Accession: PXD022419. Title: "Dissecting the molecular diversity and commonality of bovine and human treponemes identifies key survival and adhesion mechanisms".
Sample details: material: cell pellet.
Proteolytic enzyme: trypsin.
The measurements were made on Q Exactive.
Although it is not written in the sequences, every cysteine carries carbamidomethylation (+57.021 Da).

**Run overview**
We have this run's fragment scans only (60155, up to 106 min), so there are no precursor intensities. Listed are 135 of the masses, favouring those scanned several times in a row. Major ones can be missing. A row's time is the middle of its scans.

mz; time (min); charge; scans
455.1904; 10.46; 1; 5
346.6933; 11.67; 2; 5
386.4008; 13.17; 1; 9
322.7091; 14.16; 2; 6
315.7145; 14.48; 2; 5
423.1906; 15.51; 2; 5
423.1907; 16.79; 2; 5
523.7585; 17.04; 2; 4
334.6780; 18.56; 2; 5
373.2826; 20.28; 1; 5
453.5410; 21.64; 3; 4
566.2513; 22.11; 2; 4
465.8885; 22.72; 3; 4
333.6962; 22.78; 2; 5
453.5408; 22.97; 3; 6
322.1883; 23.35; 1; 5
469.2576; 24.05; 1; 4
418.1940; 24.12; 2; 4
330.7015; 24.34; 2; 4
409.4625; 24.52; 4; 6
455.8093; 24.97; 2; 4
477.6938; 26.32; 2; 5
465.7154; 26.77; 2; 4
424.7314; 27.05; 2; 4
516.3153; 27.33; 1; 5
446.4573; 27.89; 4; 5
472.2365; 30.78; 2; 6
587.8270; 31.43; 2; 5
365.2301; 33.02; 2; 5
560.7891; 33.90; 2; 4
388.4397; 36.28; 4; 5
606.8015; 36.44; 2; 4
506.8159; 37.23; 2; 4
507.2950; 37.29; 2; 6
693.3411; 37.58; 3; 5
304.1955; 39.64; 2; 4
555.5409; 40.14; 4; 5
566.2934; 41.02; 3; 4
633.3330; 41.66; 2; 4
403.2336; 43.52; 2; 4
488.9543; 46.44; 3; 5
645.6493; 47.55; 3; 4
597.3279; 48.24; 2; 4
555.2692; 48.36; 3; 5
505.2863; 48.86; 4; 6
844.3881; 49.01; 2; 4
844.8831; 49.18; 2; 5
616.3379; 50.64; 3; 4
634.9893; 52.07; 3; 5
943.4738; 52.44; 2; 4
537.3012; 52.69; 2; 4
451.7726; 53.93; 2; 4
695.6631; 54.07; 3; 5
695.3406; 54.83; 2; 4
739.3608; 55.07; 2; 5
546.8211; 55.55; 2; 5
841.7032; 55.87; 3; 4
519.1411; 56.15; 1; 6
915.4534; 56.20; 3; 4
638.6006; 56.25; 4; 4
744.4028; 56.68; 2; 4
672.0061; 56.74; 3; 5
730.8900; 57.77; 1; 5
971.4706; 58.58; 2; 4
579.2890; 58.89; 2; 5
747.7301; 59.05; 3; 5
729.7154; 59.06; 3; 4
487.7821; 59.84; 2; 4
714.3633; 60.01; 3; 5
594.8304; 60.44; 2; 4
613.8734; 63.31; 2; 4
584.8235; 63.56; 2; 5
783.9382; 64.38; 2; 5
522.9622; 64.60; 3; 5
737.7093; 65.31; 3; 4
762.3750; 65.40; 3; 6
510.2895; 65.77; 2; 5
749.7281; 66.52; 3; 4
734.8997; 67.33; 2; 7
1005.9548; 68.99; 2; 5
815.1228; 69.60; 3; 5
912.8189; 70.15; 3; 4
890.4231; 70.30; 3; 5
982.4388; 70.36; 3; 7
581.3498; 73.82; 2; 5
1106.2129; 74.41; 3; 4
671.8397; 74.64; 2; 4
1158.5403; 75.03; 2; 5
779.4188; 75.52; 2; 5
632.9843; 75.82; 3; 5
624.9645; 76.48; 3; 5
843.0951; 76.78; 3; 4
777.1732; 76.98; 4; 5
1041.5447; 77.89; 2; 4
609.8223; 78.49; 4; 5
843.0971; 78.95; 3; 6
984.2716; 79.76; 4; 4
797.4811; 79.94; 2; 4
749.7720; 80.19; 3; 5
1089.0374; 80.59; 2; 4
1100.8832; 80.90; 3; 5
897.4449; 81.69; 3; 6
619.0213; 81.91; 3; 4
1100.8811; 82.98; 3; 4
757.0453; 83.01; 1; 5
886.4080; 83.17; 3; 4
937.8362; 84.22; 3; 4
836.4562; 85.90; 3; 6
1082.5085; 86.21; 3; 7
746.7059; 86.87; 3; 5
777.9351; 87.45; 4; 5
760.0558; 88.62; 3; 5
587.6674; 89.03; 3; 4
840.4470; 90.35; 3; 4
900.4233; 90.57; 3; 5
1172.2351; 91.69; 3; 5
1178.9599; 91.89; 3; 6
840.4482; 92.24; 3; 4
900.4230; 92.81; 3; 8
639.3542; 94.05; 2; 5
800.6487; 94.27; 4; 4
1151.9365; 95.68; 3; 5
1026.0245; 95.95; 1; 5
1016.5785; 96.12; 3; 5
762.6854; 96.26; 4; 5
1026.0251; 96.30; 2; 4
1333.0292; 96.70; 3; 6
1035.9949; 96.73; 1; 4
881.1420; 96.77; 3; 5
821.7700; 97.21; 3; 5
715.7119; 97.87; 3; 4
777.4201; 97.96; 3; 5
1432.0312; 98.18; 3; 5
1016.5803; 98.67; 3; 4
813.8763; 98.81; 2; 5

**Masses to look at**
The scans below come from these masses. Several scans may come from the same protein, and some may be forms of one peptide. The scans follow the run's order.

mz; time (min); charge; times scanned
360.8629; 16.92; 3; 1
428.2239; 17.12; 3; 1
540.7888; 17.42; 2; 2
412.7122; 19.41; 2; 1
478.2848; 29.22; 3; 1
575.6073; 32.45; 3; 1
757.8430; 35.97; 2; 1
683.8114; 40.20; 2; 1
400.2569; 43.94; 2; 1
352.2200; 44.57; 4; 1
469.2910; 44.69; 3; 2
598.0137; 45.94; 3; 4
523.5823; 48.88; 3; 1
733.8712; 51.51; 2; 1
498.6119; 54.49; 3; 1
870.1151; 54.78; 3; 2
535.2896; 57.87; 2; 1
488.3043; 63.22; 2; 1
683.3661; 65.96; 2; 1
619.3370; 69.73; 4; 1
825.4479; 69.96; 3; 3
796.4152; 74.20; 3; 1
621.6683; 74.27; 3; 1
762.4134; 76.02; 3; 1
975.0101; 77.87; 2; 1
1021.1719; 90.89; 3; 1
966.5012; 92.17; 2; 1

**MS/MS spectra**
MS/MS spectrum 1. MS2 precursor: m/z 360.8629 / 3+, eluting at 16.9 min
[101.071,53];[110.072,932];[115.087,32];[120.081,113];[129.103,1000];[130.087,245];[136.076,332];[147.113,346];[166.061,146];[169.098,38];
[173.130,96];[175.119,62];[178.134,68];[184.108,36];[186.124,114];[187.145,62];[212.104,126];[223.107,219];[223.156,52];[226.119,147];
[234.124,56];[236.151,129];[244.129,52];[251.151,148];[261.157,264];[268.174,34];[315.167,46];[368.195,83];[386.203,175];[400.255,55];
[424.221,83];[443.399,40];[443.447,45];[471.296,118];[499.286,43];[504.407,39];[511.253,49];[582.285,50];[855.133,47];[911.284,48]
Top hit: AGKEIASYNK [99%]
Annotated peaks: 147.113: y1 | 261.157: y2 | 424.221: y3 | 511.253: y4 | 582.285: y5 | 386.203: b4 | 499.286: b5 | 129.103: y1-H2O | 130.087: y1-NH3 | 244.129: y2-NH3 | 368.195: b4-H2O | 101.071: a2 | 471.296: a5 | 315.167: internal GKE | 136.076: immonium Y

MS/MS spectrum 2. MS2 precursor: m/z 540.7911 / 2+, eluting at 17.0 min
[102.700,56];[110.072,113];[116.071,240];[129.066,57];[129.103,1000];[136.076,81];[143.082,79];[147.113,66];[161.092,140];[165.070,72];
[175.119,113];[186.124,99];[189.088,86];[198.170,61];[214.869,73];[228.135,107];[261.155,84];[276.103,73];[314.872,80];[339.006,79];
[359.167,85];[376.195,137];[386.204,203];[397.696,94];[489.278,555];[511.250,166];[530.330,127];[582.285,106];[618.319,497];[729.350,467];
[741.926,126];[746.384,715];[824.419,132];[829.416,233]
The same neutral mass as scan 1, at another charge and at about the same time. The peaks in common include scan 1's b4, y1, y2, y4 and y5.
Top hit: AGKEIASYNK [90%]
Annotated peaks: 147.113: y1 | 261.155: y2 | 511.250: y4 | 582.285: y5 | 824.419: y7 | 129.066: b2 | 386.204: b4 | 129.103: y1-H2O | 136.076: immonium Y

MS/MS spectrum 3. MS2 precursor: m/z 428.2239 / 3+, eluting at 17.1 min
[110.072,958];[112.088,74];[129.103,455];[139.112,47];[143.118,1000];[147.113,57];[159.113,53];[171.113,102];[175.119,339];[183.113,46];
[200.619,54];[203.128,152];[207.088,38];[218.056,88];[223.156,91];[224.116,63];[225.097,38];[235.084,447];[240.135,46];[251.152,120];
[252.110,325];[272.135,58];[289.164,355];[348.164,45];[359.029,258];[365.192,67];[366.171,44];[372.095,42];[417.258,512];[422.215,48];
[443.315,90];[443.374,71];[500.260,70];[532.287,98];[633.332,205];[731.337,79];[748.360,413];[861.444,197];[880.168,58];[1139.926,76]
Top hit: GLNHLDTDKNR [99%]
Annotated peaks: 175.119: y1 | 289.164: y2 | 417.258: y3 | 532.287: y4 | 633.332: y5 | 748.360: y6 | 861.444: y7 | 171.113: b2 | 422.215: b4 | 272.135: y2-NH3 | 200.619: y3-NH3^2+ | 731.337: y6-NH3 | 366.171: y6-NH3^2+ | 143.118: a2 | 223.156: internal HL-CO | 224.116: internal NH-CO | 251.152: internal HL | 252.110: internal NH | 365.192: internal LNH | 110.072: immonium H | 112.088: immonium R-NH3

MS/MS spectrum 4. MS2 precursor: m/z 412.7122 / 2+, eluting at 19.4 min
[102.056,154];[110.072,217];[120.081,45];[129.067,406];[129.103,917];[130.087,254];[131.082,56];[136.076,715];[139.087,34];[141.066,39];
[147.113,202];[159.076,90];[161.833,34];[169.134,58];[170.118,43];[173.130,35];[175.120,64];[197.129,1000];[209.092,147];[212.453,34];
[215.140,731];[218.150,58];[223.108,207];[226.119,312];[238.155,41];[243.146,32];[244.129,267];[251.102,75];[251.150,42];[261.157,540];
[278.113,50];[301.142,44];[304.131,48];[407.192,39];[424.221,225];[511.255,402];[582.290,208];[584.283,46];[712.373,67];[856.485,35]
Against scan 1, this peptide measures about 256.16 Da lighter. Shared peaks include scan 1's y1, y2, y3, y4 and y5.
Top hit: EIASYNK [95%]
Annotated peaks: 147.113: y1 | 261.157: y2 | 424.221: y3 | 511.255: y4 | 582.290: y5 | 129.103: y1-H2O | 130.087: y1-NH3 | 243.146: y2-H2O | 244.129: y2-NH3 | 407.192: y3-NH3 | 102.056: a1 | 215.140: a2 | 131.082: internal AS-CO | 141.066: internal AS-H2O | 159.076: internal AS | 223.108: internal SY-CO | 251.102: internal SY | 278.113: internal YN | 136.076: immonium Y

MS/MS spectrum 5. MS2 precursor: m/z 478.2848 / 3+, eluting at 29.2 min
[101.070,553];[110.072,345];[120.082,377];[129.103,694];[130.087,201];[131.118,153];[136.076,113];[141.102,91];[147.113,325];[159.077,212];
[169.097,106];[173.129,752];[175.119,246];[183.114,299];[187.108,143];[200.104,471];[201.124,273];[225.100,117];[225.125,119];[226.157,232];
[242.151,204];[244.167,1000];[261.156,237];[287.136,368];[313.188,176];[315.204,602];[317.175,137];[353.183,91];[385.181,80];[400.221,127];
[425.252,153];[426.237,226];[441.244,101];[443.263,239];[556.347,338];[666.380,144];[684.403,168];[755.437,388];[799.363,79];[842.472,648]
Top hit: no peptide assigned
A peptide near this m/z would explain some peaks: ISAQIQAPK/2 at m/z 478.28, with 147.113: y1 | 201.124: b2 | 244.167: y2 | 315.204: y3 | 400.221: b4 | 443.263: y4 | 556.347: y5 | 684.403: y6 | 755.437: y7 | 842.472: y8

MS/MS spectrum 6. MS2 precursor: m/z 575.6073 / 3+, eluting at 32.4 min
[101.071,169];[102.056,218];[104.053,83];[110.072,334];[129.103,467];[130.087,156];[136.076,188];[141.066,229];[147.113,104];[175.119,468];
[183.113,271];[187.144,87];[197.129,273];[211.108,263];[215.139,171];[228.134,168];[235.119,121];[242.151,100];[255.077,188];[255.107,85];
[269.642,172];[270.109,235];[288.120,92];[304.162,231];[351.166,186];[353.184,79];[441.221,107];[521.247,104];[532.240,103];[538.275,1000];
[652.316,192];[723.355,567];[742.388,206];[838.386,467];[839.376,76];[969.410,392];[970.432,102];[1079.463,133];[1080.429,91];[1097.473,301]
Top hit: LNGTEIQMDANPHER [99%]
Annotated peaks: 175.119: y1 | 304.162: y2 | 441.221: y3 | 538.275: y4 | 269.642: y4^2+ | 652.316: y5 | 723.355: y6 | 838.386: y7 | 1097.473: y9 | 228.134: b2 | 521.247: y4-NH3 | 1079.463: y9-H2O | 211.108: b2-NH3 | 235.119: internal PH | 242.151: internal IQ | 270.109: internal GTE-H2O | 288.120: internal GTE | 101.071: immonium Q | 102.056: immonium E | 104.053: immonium M | 110.072: immonium H

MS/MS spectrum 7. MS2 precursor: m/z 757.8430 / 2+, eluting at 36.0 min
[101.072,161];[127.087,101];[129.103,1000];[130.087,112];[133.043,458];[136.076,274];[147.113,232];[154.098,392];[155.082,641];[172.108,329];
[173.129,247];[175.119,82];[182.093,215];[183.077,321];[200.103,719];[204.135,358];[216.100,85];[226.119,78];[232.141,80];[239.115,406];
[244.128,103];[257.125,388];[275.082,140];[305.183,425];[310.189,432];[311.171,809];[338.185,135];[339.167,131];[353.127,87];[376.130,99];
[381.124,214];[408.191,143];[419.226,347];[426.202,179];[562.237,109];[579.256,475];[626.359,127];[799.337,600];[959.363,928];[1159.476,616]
Top hit: QAGVSLCGYCNTGK [99%]
Annotated peaks: 147.113: y1 | 204.135: y2 | 305.183: y3 | 419.226: y4 | 579.256: y5 | 799.337: y7 | 959.363: y8 | 1159.476: y10 | 200.103: b2 | 257.125: b3 | 129.103: y1-H2O | 130.087: y1-NH3 | 562.237: y5-NH3 | 182.093: b2-H2O | 183.077: b2-NH3 | 239.115: b3-H2O | 338.185: b4-H2O | 339.167: b4-NH3 | 426.202: b5-NH3 | 101.072: a1 | 172.108: a2 | 216.100: internal NT | 226.119: internal GVS-H2O | 244.128: internal GVS | 275.082: internal CN | 376.130: internal CNT | 381.124: internal CGY | 133.043: immonium C(cam) | 136.076: immonium Y

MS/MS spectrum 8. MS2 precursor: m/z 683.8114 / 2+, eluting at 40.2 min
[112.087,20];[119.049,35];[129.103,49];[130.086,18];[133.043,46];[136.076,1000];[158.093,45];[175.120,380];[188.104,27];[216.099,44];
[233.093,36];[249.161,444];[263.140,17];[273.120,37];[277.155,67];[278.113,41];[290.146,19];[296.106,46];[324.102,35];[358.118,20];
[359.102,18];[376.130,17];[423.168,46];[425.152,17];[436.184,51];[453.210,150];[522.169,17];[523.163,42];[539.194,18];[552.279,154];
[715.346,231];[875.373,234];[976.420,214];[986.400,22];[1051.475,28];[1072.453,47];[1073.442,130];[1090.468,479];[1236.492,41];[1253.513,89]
Top hit: LYNTCYVYDR [99%]
Annotated peaks: 175.120: y1 | 290.146: y2 | 453.210: y3 | 552.279: y4 | 715.346: y5 | 875.373: y6 | 976.420: y7 | 1090.468: y8 | 277.155: b2 | 158.093: y1-NH3 | 273.120: y2-NH3 | 436.184: y3-NH3 | 1072.453: y8-H2O | 1073.442: y8-NH3 | 1236.492: y9-NH3 | 249.161: a2 | 188.104: internal NT-CO | 216.099: internal NT | 263.140: internal YV | 278.113: internal YN | 296.106: internal CY-CO | 324.102: internal CY | 358.118: internal NTC-H2O | 376.130: internal NTC | 423.168: internal CYV | 425.152: internal TCY | 539.194: internal YNTC | 112.087: immonium R-NH3 | 133.043: immonium C(cam) | 136.076: immonium Y

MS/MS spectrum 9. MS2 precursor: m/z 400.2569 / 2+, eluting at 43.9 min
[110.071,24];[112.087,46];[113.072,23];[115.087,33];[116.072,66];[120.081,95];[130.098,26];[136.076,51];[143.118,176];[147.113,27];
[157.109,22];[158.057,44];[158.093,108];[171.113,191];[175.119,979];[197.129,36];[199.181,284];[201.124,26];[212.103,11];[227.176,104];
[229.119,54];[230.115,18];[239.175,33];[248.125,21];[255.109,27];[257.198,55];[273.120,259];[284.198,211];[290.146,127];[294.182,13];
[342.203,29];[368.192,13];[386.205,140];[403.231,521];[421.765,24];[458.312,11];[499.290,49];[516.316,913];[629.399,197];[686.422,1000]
Top hit: LGIIIDR [98%]
Annotated peaks: 175.119: y1 | 290.146: y2 | 403.231: y3 | 516.316: y4 | 629.399: y5 | 686.422: y6 | 171.113: b2 | 284.198: b3 | 157.109: y1-H2O | 158.093: y1-NH3 | 273.120: y2-NH3 | 386.205: y3-NH3 | 499.290: y4-NH3 | 143.118: a2 | 199.181: internal II-CO | 201.124: internal ID-CO | 227.176: internal II | 229.119: internal ID | 342.203: internal IID | 112.087: immonium R-NH3

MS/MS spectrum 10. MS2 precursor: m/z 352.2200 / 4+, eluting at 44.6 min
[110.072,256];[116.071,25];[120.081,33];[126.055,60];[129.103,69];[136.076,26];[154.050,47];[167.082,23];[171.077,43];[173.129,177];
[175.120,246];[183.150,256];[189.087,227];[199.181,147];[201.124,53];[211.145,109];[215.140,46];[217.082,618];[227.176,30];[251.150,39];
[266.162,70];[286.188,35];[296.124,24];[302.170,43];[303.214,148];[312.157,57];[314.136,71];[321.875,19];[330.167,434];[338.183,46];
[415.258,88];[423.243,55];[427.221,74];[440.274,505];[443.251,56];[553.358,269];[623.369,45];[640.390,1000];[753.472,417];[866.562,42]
Top hit: SEIIPIISLHKR [99%]
Annotated peaks: 175.120: y1 | 303.214: y2 | 440.274: y3 | 553.358: y4 | 640.390: y5 | 753.472: y6 | 866.562: y7 | 321.875: y8^3+ | 217.082: b2 | 330.167: b3 | 443.251: b4 | 286.188: y2-NH3 | 423.243: y3-NH3 | 623.369: y5-NH3 | 312.157: b3-H2O | 189.087: a2 | 302.170: a3 | 415.258: a4 | 173.129: internal IS-CO | 183.150: internal IP-CO | 199.181: internal II-CO | 201.124: internal IS | 211.145: internal IP | 227.176: internal II | 251.150: internal LH | 266.162: internal HK | 338.183: internal SLH | 110.072: immonium H

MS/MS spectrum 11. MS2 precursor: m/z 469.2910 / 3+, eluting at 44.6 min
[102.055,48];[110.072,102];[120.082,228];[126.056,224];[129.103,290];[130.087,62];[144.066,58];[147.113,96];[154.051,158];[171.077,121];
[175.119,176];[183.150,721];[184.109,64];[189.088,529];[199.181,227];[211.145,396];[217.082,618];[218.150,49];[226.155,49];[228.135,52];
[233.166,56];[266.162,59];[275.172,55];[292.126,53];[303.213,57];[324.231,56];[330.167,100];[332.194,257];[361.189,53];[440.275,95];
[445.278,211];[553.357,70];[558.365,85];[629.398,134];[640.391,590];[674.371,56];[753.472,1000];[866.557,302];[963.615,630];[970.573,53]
The same neutral mass as scan 10, in a different charge state and at about the same time. Shared peaks include that scan's b3, y1, y2, y3, y4, y5, y6 and y7.
Top hit: SEIIPIISLHKR [99%]
Annotated peaks: 175.119: y1 | 303.213: y2 | 440.275: y3 | 553.357: y4 | 640.391: y5 | 753.472: y6 | 866.557: y7 | 963.615: y8 | 217.082: b2 | 330.167: b3 | 189.088: a2 | 183.150: internal IP-CO | 211.145: internal IP | 266.162: internal HK | 324.231: internal IIP | 102.055: immonium E | 110.072: immonium H
Probable co-eluting peptide: NPPKPMIAIIGGAK/3 at m/z 469.61, with 147.113: y1 | 218.150: y2 | 275.172: y3 | 332.194: y4 | 445.278: y5 | 558.365: y6 | 629.398: y7 | 970.573: y10

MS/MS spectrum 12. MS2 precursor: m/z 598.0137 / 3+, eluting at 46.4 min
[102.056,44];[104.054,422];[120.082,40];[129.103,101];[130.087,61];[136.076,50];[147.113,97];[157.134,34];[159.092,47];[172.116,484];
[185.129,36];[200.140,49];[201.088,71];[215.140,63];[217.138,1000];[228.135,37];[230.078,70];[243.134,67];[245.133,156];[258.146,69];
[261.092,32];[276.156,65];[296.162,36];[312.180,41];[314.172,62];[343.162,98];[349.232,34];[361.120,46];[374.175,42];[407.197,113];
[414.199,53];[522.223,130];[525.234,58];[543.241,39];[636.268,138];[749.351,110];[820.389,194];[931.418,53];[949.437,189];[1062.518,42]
Top hit: no reliable match
A peptide near this m/z would explain some peaks: MLEALNDMEK/2 at m/z 597.28, with 147.113: y1 | 245.133: b2 | 276.156: y2 | 374.175: b3 | 407.197: y3 | 522.223: y4 | 636.268: y5 | 749.351: y6 | 820.389: y7 | 1062.518: y9

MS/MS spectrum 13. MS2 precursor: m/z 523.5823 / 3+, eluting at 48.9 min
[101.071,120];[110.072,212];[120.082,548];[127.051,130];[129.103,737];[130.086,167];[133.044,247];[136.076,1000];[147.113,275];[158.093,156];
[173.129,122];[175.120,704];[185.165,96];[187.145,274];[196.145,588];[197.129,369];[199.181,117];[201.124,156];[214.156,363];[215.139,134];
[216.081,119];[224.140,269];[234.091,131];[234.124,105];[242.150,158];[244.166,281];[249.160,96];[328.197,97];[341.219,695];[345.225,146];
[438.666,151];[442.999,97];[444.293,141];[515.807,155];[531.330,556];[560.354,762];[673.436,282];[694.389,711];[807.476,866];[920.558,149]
Top hit: CTCMDDIISAVKR [90%]
Annotated peaks: 175.120: y1 | 560.354: y5 | 673.436: y6 | 158.093: y1-NH3 | 133.044: a1 | 234.091: a2

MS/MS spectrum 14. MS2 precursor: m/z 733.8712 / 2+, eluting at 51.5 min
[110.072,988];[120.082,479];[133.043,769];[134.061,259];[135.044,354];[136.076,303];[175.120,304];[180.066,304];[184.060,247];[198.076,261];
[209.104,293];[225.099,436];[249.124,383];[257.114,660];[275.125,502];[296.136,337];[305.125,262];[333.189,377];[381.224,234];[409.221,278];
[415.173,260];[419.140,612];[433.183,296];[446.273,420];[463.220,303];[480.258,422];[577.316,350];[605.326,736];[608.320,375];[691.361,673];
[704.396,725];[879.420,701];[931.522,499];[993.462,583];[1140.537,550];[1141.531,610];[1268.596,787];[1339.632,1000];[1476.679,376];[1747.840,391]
Top hit: EFCVNIVGGSVASK [60%]
Annotated peaks: 605.326: y7 | 704.396: y8 | 931.522: y10 | 419.140: b3-H2O | 249.124: a2 | 120.082: immonium F | 133.043: immonium C(cam)

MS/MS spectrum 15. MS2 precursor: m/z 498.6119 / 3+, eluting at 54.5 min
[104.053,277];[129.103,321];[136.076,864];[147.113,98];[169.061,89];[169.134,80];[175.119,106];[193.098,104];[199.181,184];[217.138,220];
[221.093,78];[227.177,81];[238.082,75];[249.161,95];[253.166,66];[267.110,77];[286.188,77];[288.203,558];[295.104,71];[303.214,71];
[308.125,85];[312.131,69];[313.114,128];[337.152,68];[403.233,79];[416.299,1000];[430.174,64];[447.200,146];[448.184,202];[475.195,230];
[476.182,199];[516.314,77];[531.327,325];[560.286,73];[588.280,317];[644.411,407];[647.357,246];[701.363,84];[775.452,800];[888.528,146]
Top hit: QGSGYLIMLDIRK [99%]
Annotated peaks: 147.113: y1 | 303.214: y2 | 416.299: y3 | 531.327: y4 | 644.411: y5 | 775.452: y6 | 888.528: y7 | 129.103: y1-H2O | 286.188: y2-NH3 | 169.061: b2-NH3 | 312.131: b4-H2O | 313.114: b4-NH3 | 475.195: b5-H2O | 476.182: b5-NH3 | 588.280: b6-H2O | 701.363: b7-H2O | 193.098: internal GY-CO | 199.181: internal LI-CO | 221.093: internal GY | 227.177: internal LI | 308.125: internal SGY | 104.053: immonium M | 136.076: immonium Y

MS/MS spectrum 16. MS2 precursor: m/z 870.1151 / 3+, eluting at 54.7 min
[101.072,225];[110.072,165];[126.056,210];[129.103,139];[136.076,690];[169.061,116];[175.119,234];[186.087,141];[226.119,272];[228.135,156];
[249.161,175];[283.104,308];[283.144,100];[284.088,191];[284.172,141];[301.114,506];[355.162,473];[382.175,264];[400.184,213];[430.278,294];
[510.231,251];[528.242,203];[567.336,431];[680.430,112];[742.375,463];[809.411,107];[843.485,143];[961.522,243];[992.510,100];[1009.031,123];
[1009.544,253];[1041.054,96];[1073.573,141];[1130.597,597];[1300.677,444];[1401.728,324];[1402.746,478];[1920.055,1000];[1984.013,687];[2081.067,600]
Top hit: QGDVQPPPQM[Oxidation]ITGIGTEYIHGVVR [99%]
Annotated peaks: 175.119: y1 | 430.278: y4 | 567.336: y5 | 284.172: y5^2+ | 680.430: y6 | 843.485: y7 | 1073.573: y9 | 1130.597: y10 | 1984.013: y18 | 992.510: y18^2+ | 2081.067: y19 | 1041.054: y19^2+ | 186.087: b2 | 301.114: b3 | 400.184: b4 | 528.242: b5 | 169.061: b2-NH3 | 283.104: b3-H2O | 284.088: b3-NH3 | 382.175: b4-H2O | 510.231: b5-H2O | 101.072: a1 | 226.119: internal QP | 228.135: internal VQ | 110.072: immonium H | 136.076: immonium Y

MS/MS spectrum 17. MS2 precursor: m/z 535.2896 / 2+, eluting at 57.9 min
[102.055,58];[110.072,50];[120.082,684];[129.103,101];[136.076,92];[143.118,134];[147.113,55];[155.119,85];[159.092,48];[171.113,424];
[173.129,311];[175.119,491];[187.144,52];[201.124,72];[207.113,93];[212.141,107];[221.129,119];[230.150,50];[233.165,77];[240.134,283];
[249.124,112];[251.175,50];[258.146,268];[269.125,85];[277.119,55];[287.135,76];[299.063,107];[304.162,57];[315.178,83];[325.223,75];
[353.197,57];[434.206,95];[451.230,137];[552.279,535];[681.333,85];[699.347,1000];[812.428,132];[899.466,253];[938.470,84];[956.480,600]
Top hit: LGSLFTFER [99%]
Annotated peaks: 175.119: y1 | 304.162: y2 | 451.230: y3 | 552.279: y4 | 699.347: y5 | 812.428: y6 | 899.466: y7 | 956.480: y8 | 171.113: b2 | 258.146: b3 | 287.135: y2-NH3 | 434.206: y3-NH3 | 681.333: y5-H2O | 938.470: y8-H2O | 240.134: b3-H2O | 143.118: a2 | 230.150: a3 | 173.129: internal SL-CO | 201.124: internal SL | 221.129: internal FT-CO | 249.124: internal FT | 277.119: internal FE | 102.055: immonium E | 120.082: immonium F

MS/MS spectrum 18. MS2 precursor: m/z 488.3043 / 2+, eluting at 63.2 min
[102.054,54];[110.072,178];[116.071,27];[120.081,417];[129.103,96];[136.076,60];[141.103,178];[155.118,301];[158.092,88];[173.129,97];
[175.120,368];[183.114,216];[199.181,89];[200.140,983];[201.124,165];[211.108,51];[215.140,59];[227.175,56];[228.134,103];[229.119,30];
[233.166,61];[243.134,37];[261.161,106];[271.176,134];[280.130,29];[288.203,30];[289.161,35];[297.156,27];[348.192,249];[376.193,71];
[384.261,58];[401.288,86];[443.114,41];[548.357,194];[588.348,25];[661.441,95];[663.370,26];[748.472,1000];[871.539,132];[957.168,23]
Top hit: NISLFLIR [99%]
Annotated peaks: 175.120: y1 | 288.203: y2 | 401.288: y3 | 548.357: y4 | 661.441: y5 | 748.472: y6 | 228.134: b2 | 158.092: y1-NH3 | 271.176: y2-NH3 | 384.261: y3-NH3 | 211.108: b2-NH3 | 297.156: b3-H2O | 200.140: a2 | 173.129: internal IS-CO | 183.114: internal IS-H2O | 199.181: internal LI-CO | 201.124: internal IS | 227.175: internal LI | 233.166: internal LF-CO | 261.161: internal LF | 348.192: internal SLF | 120.081: immonium F

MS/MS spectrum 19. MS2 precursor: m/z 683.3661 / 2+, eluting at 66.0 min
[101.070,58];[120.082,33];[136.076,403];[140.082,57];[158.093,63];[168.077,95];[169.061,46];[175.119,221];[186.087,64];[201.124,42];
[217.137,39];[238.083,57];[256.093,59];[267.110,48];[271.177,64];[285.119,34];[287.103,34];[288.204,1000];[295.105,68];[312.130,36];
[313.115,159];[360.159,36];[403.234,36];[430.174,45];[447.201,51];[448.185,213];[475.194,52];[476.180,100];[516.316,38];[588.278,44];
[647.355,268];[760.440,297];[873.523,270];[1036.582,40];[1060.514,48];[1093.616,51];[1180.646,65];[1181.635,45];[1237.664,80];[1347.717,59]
Relative to scan 15, the neutral mass is about 128.10 Da lighter. Moved by the same mass: that scan's y2 to 175.119 (y1 here), y3 to 288.204 (y2 here), y4 to 403.234 (y3 here), y5 to 516.316 (y4 here), y6 to 647.355 (y5 here).
Top hit: QGSGYLIMLDIR [99%]
Annotated peaks: 175.119: y1 | 288.204: y2 | 403.234: y3 | 516.316: y4 | 647.355: y5 | 760.440: y6 | 873.523: y7 | 1036.582: y8 | 1093.616: y9 | 1180.646: y10 | 1237.664: y11 | 186.087: b2 | 271.177: y2-NH3 | 168.077: b2-H2O | 169.061: b2-NH3 | 256.093: b3-NH3 | 312.130: b4-H2O | 313.115: b4-NH3 | 475.194: b5-H2O | 476.180: b5-NH3 | 588.278: b6-H2O | 1060.514: b10-H2O | 101.070: a1 | 158.093: a2 | 360.159: internal MLD | 136.076: immonium Y

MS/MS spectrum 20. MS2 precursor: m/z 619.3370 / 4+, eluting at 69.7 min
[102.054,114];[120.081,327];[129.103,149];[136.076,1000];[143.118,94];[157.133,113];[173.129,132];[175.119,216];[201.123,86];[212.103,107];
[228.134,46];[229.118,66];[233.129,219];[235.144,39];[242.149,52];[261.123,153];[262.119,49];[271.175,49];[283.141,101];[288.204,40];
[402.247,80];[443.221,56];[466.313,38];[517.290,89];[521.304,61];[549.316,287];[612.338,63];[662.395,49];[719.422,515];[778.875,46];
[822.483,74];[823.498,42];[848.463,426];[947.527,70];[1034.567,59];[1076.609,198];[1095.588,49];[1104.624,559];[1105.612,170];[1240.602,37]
Top hit: IQDVRPIPNAPYYVEGIFNLR [99%]
Annotated peaks: 175.119: y1 | 288.204: y2 | 402.247: y3 | 549.316: y4 | 662.395: y5 | 719.422: y6 | 848.463: y7 | 947.527: y8 | 242.149: b2 | 612.338: b5 | 822.483: b7 | 517.290: b9^2+ | 1104.624: b10 | 271.175: y2-NH3 | 201.123: internal VE-CO | 212.103: internal PN | 228.134: internal NL | 229.118: internal VE | 233.129: internal PY-CO | 261.123: internal PY | 262.119: internal FN | 283.141: internal PNA | 466.313: internal VRPI | 102.054: immonium E | 120.081: immonium F | 136.076: immonium Y

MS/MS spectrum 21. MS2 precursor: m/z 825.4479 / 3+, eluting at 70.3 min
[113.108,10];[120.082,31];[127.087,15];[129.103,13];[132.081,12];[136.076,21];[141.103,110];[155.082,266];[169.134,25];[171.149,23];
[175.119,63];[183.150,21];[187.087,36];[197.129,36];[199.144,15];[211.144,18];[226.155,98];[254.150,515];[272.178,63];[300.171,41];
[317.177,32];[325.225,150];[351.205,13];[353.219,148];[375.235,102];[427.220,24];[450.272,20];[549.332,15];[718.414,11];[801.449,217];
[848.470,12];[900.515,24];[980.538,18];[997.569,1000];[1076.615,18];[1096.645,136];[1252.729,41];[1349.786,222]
Top hit: IQDVRPIPNAPYYVEGIFNLR [60%]; else IAERCEVQLAYAIGVPFPVSVR [5%]
Annotated peaks, taking the likeliest candidate: 175.119: y1 | 848.470: y7 | 120.082: immonium F | 136.076: immonium Y
Probable co-eluting peptide: LWPGVVPVPITDSIR/2 at m/z 824.98, with 300.171: b2 | 375.235: y3 | 801.449: y7 | 900.515: y8 | 997.569: y9 | 1252.729: y12 | 1349.786: y13

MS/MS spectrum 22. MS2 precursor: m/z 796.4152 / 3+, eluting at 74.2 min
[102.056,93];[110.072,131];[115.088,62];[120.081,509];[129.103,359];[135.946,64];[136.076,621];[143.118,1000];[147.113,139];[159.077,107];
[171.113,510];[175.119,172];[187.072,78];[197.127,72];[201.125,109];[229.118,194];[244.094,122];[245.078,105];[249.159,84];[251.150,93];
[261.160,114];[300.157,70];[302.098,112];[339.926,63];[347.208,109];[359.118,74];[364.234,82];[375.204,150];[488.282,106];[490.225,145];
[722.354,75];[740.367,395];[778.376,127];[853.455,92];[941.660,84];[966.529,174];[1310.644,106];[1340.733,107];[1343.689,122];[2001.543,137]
Top hit: AVLDAGDEYLGGFIILHIDNNK [90%]
Annotated peaks: 147.113: y1 | 261.160: y2 | 375.204: y3 | 490.225: y4 | 740.367: y6 | 853.455: y7 | 966.529: y8 | 1340.733: y12 | 171.113: b2 | 129.103: y1-H2O | 722.354: y6-H2O | 143.118: a2 | 159.077: internal DA-CO | 187.072: internal DA | 201.125: internal LD-CO | 229.118: internal LD | 244.094: internal DAG | 245.078: internal DE | 251.150: internal LH | 300.157: internal LDA | 302.098: internal GDE | 359.118: internal DAGD | 364.234: internal ILH | 102.056: immonium E | 110.072: immonium H | 120.081: immonium F | 136.076: immonium Y

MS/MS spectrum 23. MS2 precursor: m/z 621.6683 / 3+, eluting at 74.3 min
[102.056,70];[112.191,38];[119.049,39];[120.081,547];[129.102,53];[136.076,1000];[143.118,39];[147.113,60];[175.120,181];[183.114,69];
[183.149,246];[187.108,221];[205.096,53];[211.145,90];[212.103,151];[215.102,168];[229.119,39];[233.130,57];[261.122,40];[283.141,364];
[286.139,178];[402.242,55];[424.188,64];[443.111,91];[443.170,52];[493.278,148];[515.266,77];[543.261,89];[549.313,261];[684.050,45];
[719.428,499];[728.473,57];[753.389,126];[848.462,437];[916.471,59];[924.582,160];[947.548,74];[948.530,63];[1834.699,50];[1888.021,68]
Against scan 20, this peptide measures about 611.34 Da lighter. Shared peaks include that scan's y1, y3, y4, y6, y7 and y8. Shifted by that mass: that scan's b7 to 211.145 (b2 here), b10 to 493.278 (b5 here).
Top hit: PIPNAPYYVEGIFNLR [99%]
Annotated peaks: 175.120: y1 | 402.242: y3 | 549.313: y4 | 719.428: y6 | 848.462: y7 | 947.548: y8 | 211.145: b2 | 493.278: b5 | 753.389: b7 | 916.471: b8 | 183.149: a2 | 212.103: internal PN | 229.119: internal VE | 233.130: internal PY-CO | 261.122: internal PY | 283.141: internal PNA | 286.139: internal VEG | 424.188: internal PYY | 543.261: internal PNAPY | 102.056: immonium E | 120.081: immonium F | 136.076: immonium Y

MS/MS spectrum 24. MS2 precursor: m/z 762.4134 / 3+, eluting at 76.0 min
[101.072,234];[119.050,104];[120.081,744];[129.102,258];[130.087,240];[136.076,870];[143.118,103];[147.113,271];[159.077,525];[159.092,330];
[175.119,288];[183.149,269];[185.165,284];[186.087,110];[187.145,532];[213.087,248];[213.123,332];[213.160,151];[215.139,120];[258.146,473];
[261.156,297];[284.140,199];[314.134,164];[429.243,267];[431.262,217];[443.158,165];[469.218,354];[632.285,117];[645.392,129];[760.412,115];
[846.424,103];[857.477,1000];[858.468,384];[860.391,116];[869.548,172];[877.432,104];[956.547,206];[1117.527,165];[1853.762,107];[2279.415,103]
Top hit: SAVIDPWGQYIVVPDTINGIK [90%]
Annotated peaks: 147.113: y1 | 431.262: y4 | 645.392: y6 | 760.412: y7 | 857.477: y8 | 429.243: y8^2+ | 956.547: y9 | 159.077: b2 | 258.146: b3 | 1117.527: b10 | 129.102: y1-H2O | 130.087: y1-NH3 | 185.165: internal VI-CO | 186.087: internal GQ | 187.145: internal TI-CO | 213.087: internal DP | 213.160: internal VI | 215.139: internal TI | 284.140: internal PW | 314.134: internal PDT | 469.218: internal PWGQ | 632.285: internal PWGQY | 101.072: immonium Q | 136.076: immonium Y | 159.092: immonium W

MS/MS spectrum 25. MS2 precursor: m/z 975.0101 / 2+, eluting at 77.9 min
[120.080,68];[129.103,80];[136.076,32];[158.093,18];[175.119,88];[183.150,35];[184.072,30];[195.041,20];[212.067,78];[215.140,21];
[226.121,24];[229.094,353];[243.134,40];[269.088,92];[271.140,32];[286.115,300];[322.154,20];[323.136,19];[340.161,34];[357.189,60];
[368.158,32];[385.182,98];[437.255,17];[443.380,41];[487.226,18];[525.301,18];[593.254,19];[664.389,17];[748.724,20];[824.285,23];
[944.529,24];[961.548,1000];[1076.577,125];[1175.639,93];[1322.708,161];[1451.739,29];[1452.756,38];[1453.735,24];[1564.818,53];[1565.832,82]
Top hit: NNGVLEFVDPISNLVYR [99%]
Annotated peaks: 175.119: y1 | 437.255: y3 | 664.389: y5 | 961.548: y8 | 1076.577: y9 | 1175.639: y10 | 1322.708: y11 | 1451.739: y12 | 1564.818: y13 | 229.094: b2 | 286.115: b3 | 385.182: b4 | 158.093: y1-NH3 | 944.529: y8-NH3 | 212.067: b2-NH3 | 269.088: b3-NH3 | 368.158: b4-NH3 | 357.189: a4 | 215.140: internal LE-CO | 243.134: internal LE | 271.140: internal NGV | 525.301: internal PISNL | 120.080: immonium F | 136.076: immonium Y | 1565.832: y13 M+1

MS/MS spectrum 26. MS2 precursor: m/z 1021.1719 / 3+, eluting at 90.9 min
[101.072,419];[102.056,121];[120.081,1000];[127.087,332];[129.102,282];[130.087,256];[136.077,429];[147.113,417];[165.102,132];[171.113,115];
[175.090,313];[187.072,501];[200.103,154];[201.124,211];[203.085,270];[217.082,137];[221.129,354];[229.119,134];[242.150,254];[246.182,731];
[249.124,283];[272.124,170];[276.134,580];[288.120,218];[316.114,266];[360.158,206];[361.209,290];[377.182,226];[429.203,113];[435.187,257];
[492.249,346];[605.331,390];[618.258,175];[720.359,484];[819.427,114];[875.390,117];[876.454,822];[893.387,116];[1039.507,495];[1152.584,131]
Top hit: AMTDAQFQLVTFQLGEELYGVDIMDVK [99%]
Annotated peaks: 147.113: y1 | 246.182: y2 | 361.209: y3 | 492.249: y4 | 605.331: y5 | 720.359: y6 | 819.427: y7 | 876.454: y8 | 1039.507: y9 | 1152.584: y10 | 203.085: b2 | 618.258: b6 | 893.387: b8 | 129.102: y1-H2O | 130.087: y1-NH3 | 175.090: a2 | 276.134: a3 | 171.113: internal LG | 187.072: internal DA | 200.103: internal AQ | 201.124: internal VT | 217.082: internal TD | 221.129: internal TF-CO | 229.119: internal DI | 242.150: internal QL | 249.124: internal TF | 272.124: internal GVD | 288.120: internal TDA | 316.114: internal GEE | 360.158: internal DIM | 377.182: internal TFQ | 435.187: internal YGVD | 101.072: immonium Q | 102.056: immonium E | 120.081: immonium F | 136.077: immonium Y

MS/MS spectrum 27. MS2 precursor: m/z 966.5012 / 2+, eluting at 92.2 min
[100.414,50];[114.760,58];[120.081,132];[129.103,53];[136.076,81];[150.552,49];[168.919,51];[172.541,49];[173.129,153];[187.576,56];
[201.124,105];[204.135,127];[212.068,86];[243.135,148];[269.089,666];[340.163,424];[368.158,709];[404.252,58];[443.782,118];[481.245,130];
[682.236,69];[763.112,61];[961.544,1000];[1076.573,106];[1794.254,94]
Top hit: N[Ammonia-loss]NGVLEFVDPISNLVYR [20%]; else NN[Ammonia-loss]GVLEFVDPISNLVYR [20%]
Annotated peaks, taking the likeliest candidate: 961.544: y8 | 1076.573: y9 | 212.068: b2 | 269.089: b3 | 368.158: b4 | 481.245: b5 | 340.163: a4 | 173.129: internal IS-CO | 201.124: internal IS | 243.135: internal LE | 120.081: immonium F | 136.076: immonium Y

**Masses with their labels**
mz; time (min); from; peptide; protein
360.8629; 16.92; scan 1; AGKEIASYNK; Carbon-nitrogen family hydrolase (A0AAE6IRZ9)
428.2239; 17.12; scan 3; GLNHLDTDKNR; Restriction endonuclease (A0AAE6ISE3)
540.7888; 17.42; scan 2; AGKEIASYNK; Carbon-nitrogen family hydrolase (A0AAE6IRZ9)
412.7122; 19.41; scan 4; EIASYNK; Carbon-nitrogen family hydrolase (A0AAE6IRZ9)
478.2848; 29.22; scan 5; unknown; -
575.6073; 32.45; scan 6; LNGTEIQMDANPHER; [2Fe-2S]-binding domain-containing protein (A0AAE6IVZ6)
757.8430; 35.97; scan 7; QAGVSLCGYCNTGK; [2Fe-2S]-binding domain-containing protein (A0AAE6IVZ6)
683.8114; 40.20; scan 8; LYNTCYVYDR; Carbon-nitrogen family hydrolase (A0AAE6IRZ9)
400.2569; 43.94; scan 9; LGIIIDR; cheW
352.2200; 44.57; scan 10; SEIIPIISLHKR; cheW
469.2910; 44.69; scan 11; SEIIPIISLHKR; cheW
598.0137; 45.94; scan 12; unknown; -
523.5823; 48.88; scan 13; CTCMDDIISAVKR; [2Fe-2S]-binding domain-containing protein (A0AAE6IVZ6)
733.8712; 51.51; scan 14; EFCVNIVGGSVASK (uncertain); Carbon-nitrogen family hydrolase (A0AAE6IRZ9), if the peptide is right
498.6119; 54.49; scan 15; QGSGYLIMLDIRK; cheW
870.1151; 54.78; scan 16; QGDVQPPPQM[Oxidation]ITGIGTEYIHGVVR; cheW
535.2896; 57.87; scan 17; LGSLFTFER; Restriction endonuclease (A0AAE6ISE3)
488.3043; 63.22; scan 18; NISLFLIR; Restriction endonuclease (A0AAE6ISE3)
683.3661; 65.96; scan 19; QGSGYLIMLDIR; cheW
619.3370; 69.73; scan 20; IQDVRPIPNAPYYVEGIFNLR; cheW
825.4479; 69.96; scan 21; IQDVRPIPNAPYYVEGIFNLR (uncertain); cheW, if the peptide is right
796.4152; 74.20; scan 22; AVLDAGDEYLGGFIILHIDNNK; cheW
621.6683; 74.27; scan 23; PIPNAPYYVEGIFNLR; cheW
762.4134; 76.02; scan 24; SAVIDPWGQYIVVPDTINGIK; Carbon-nitrogen family hydrolase (A0AAE6IRZ9)
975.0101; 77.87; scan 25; NNGVLEFVDPISNLVYR; Restriction endonuclease (A0AAE6ISE3)
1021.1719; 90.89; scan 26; AMTDAQFQLVTFQLGEELYGVDIMDVK; cheW
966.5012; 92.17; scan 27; N[Ammonia-loss]NGVLEFVDPISNLVYR (only a guess); Restriction endonuclease (A0AAE6ISE3), if the peptide is right

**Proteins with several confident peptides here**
- Scans 1, 2, 4, 8 and 24: 4 peptides of Carbon-nitrogen family hydrolase (FUT82_01135, A0AAE6IRZ9, Treponema phagedenis). These scans cover residues 91-110 and 211-231 of its 258 residues. Scan 14 may belong here too.
- Scans 3, 17, 18 and 25: 4 peptides of Restriction endonuclease (FUT82_04675, A0AAE6ISE3, Treponema phagedenis). These scans cover residues 112-119, 202-210, 215-225 and 236-252 of its 368 residues. Scan 27 may belong here too.
- Scans 6, 7 and 13: 3 peptides of [2Fe-2S]-binding domain-containing protein (FUT82_16255, A0AAE6IVZ6, Treponema phagedenis). These scans cover residues 19-33, 104-117 and 147-159 of its 167 residues.
- Scans 9, 10, 11, 15, 16, 19, 20, 22, 23 and 26: 9 peptides of Chemotaxis protein CheW (cheW, A0A0B7GQA5, Treponema phagedenis). These scans cover residues 2-28, 33-65, 71-99 and 108-144 of its 157 residues. Scan 21 may belong here too.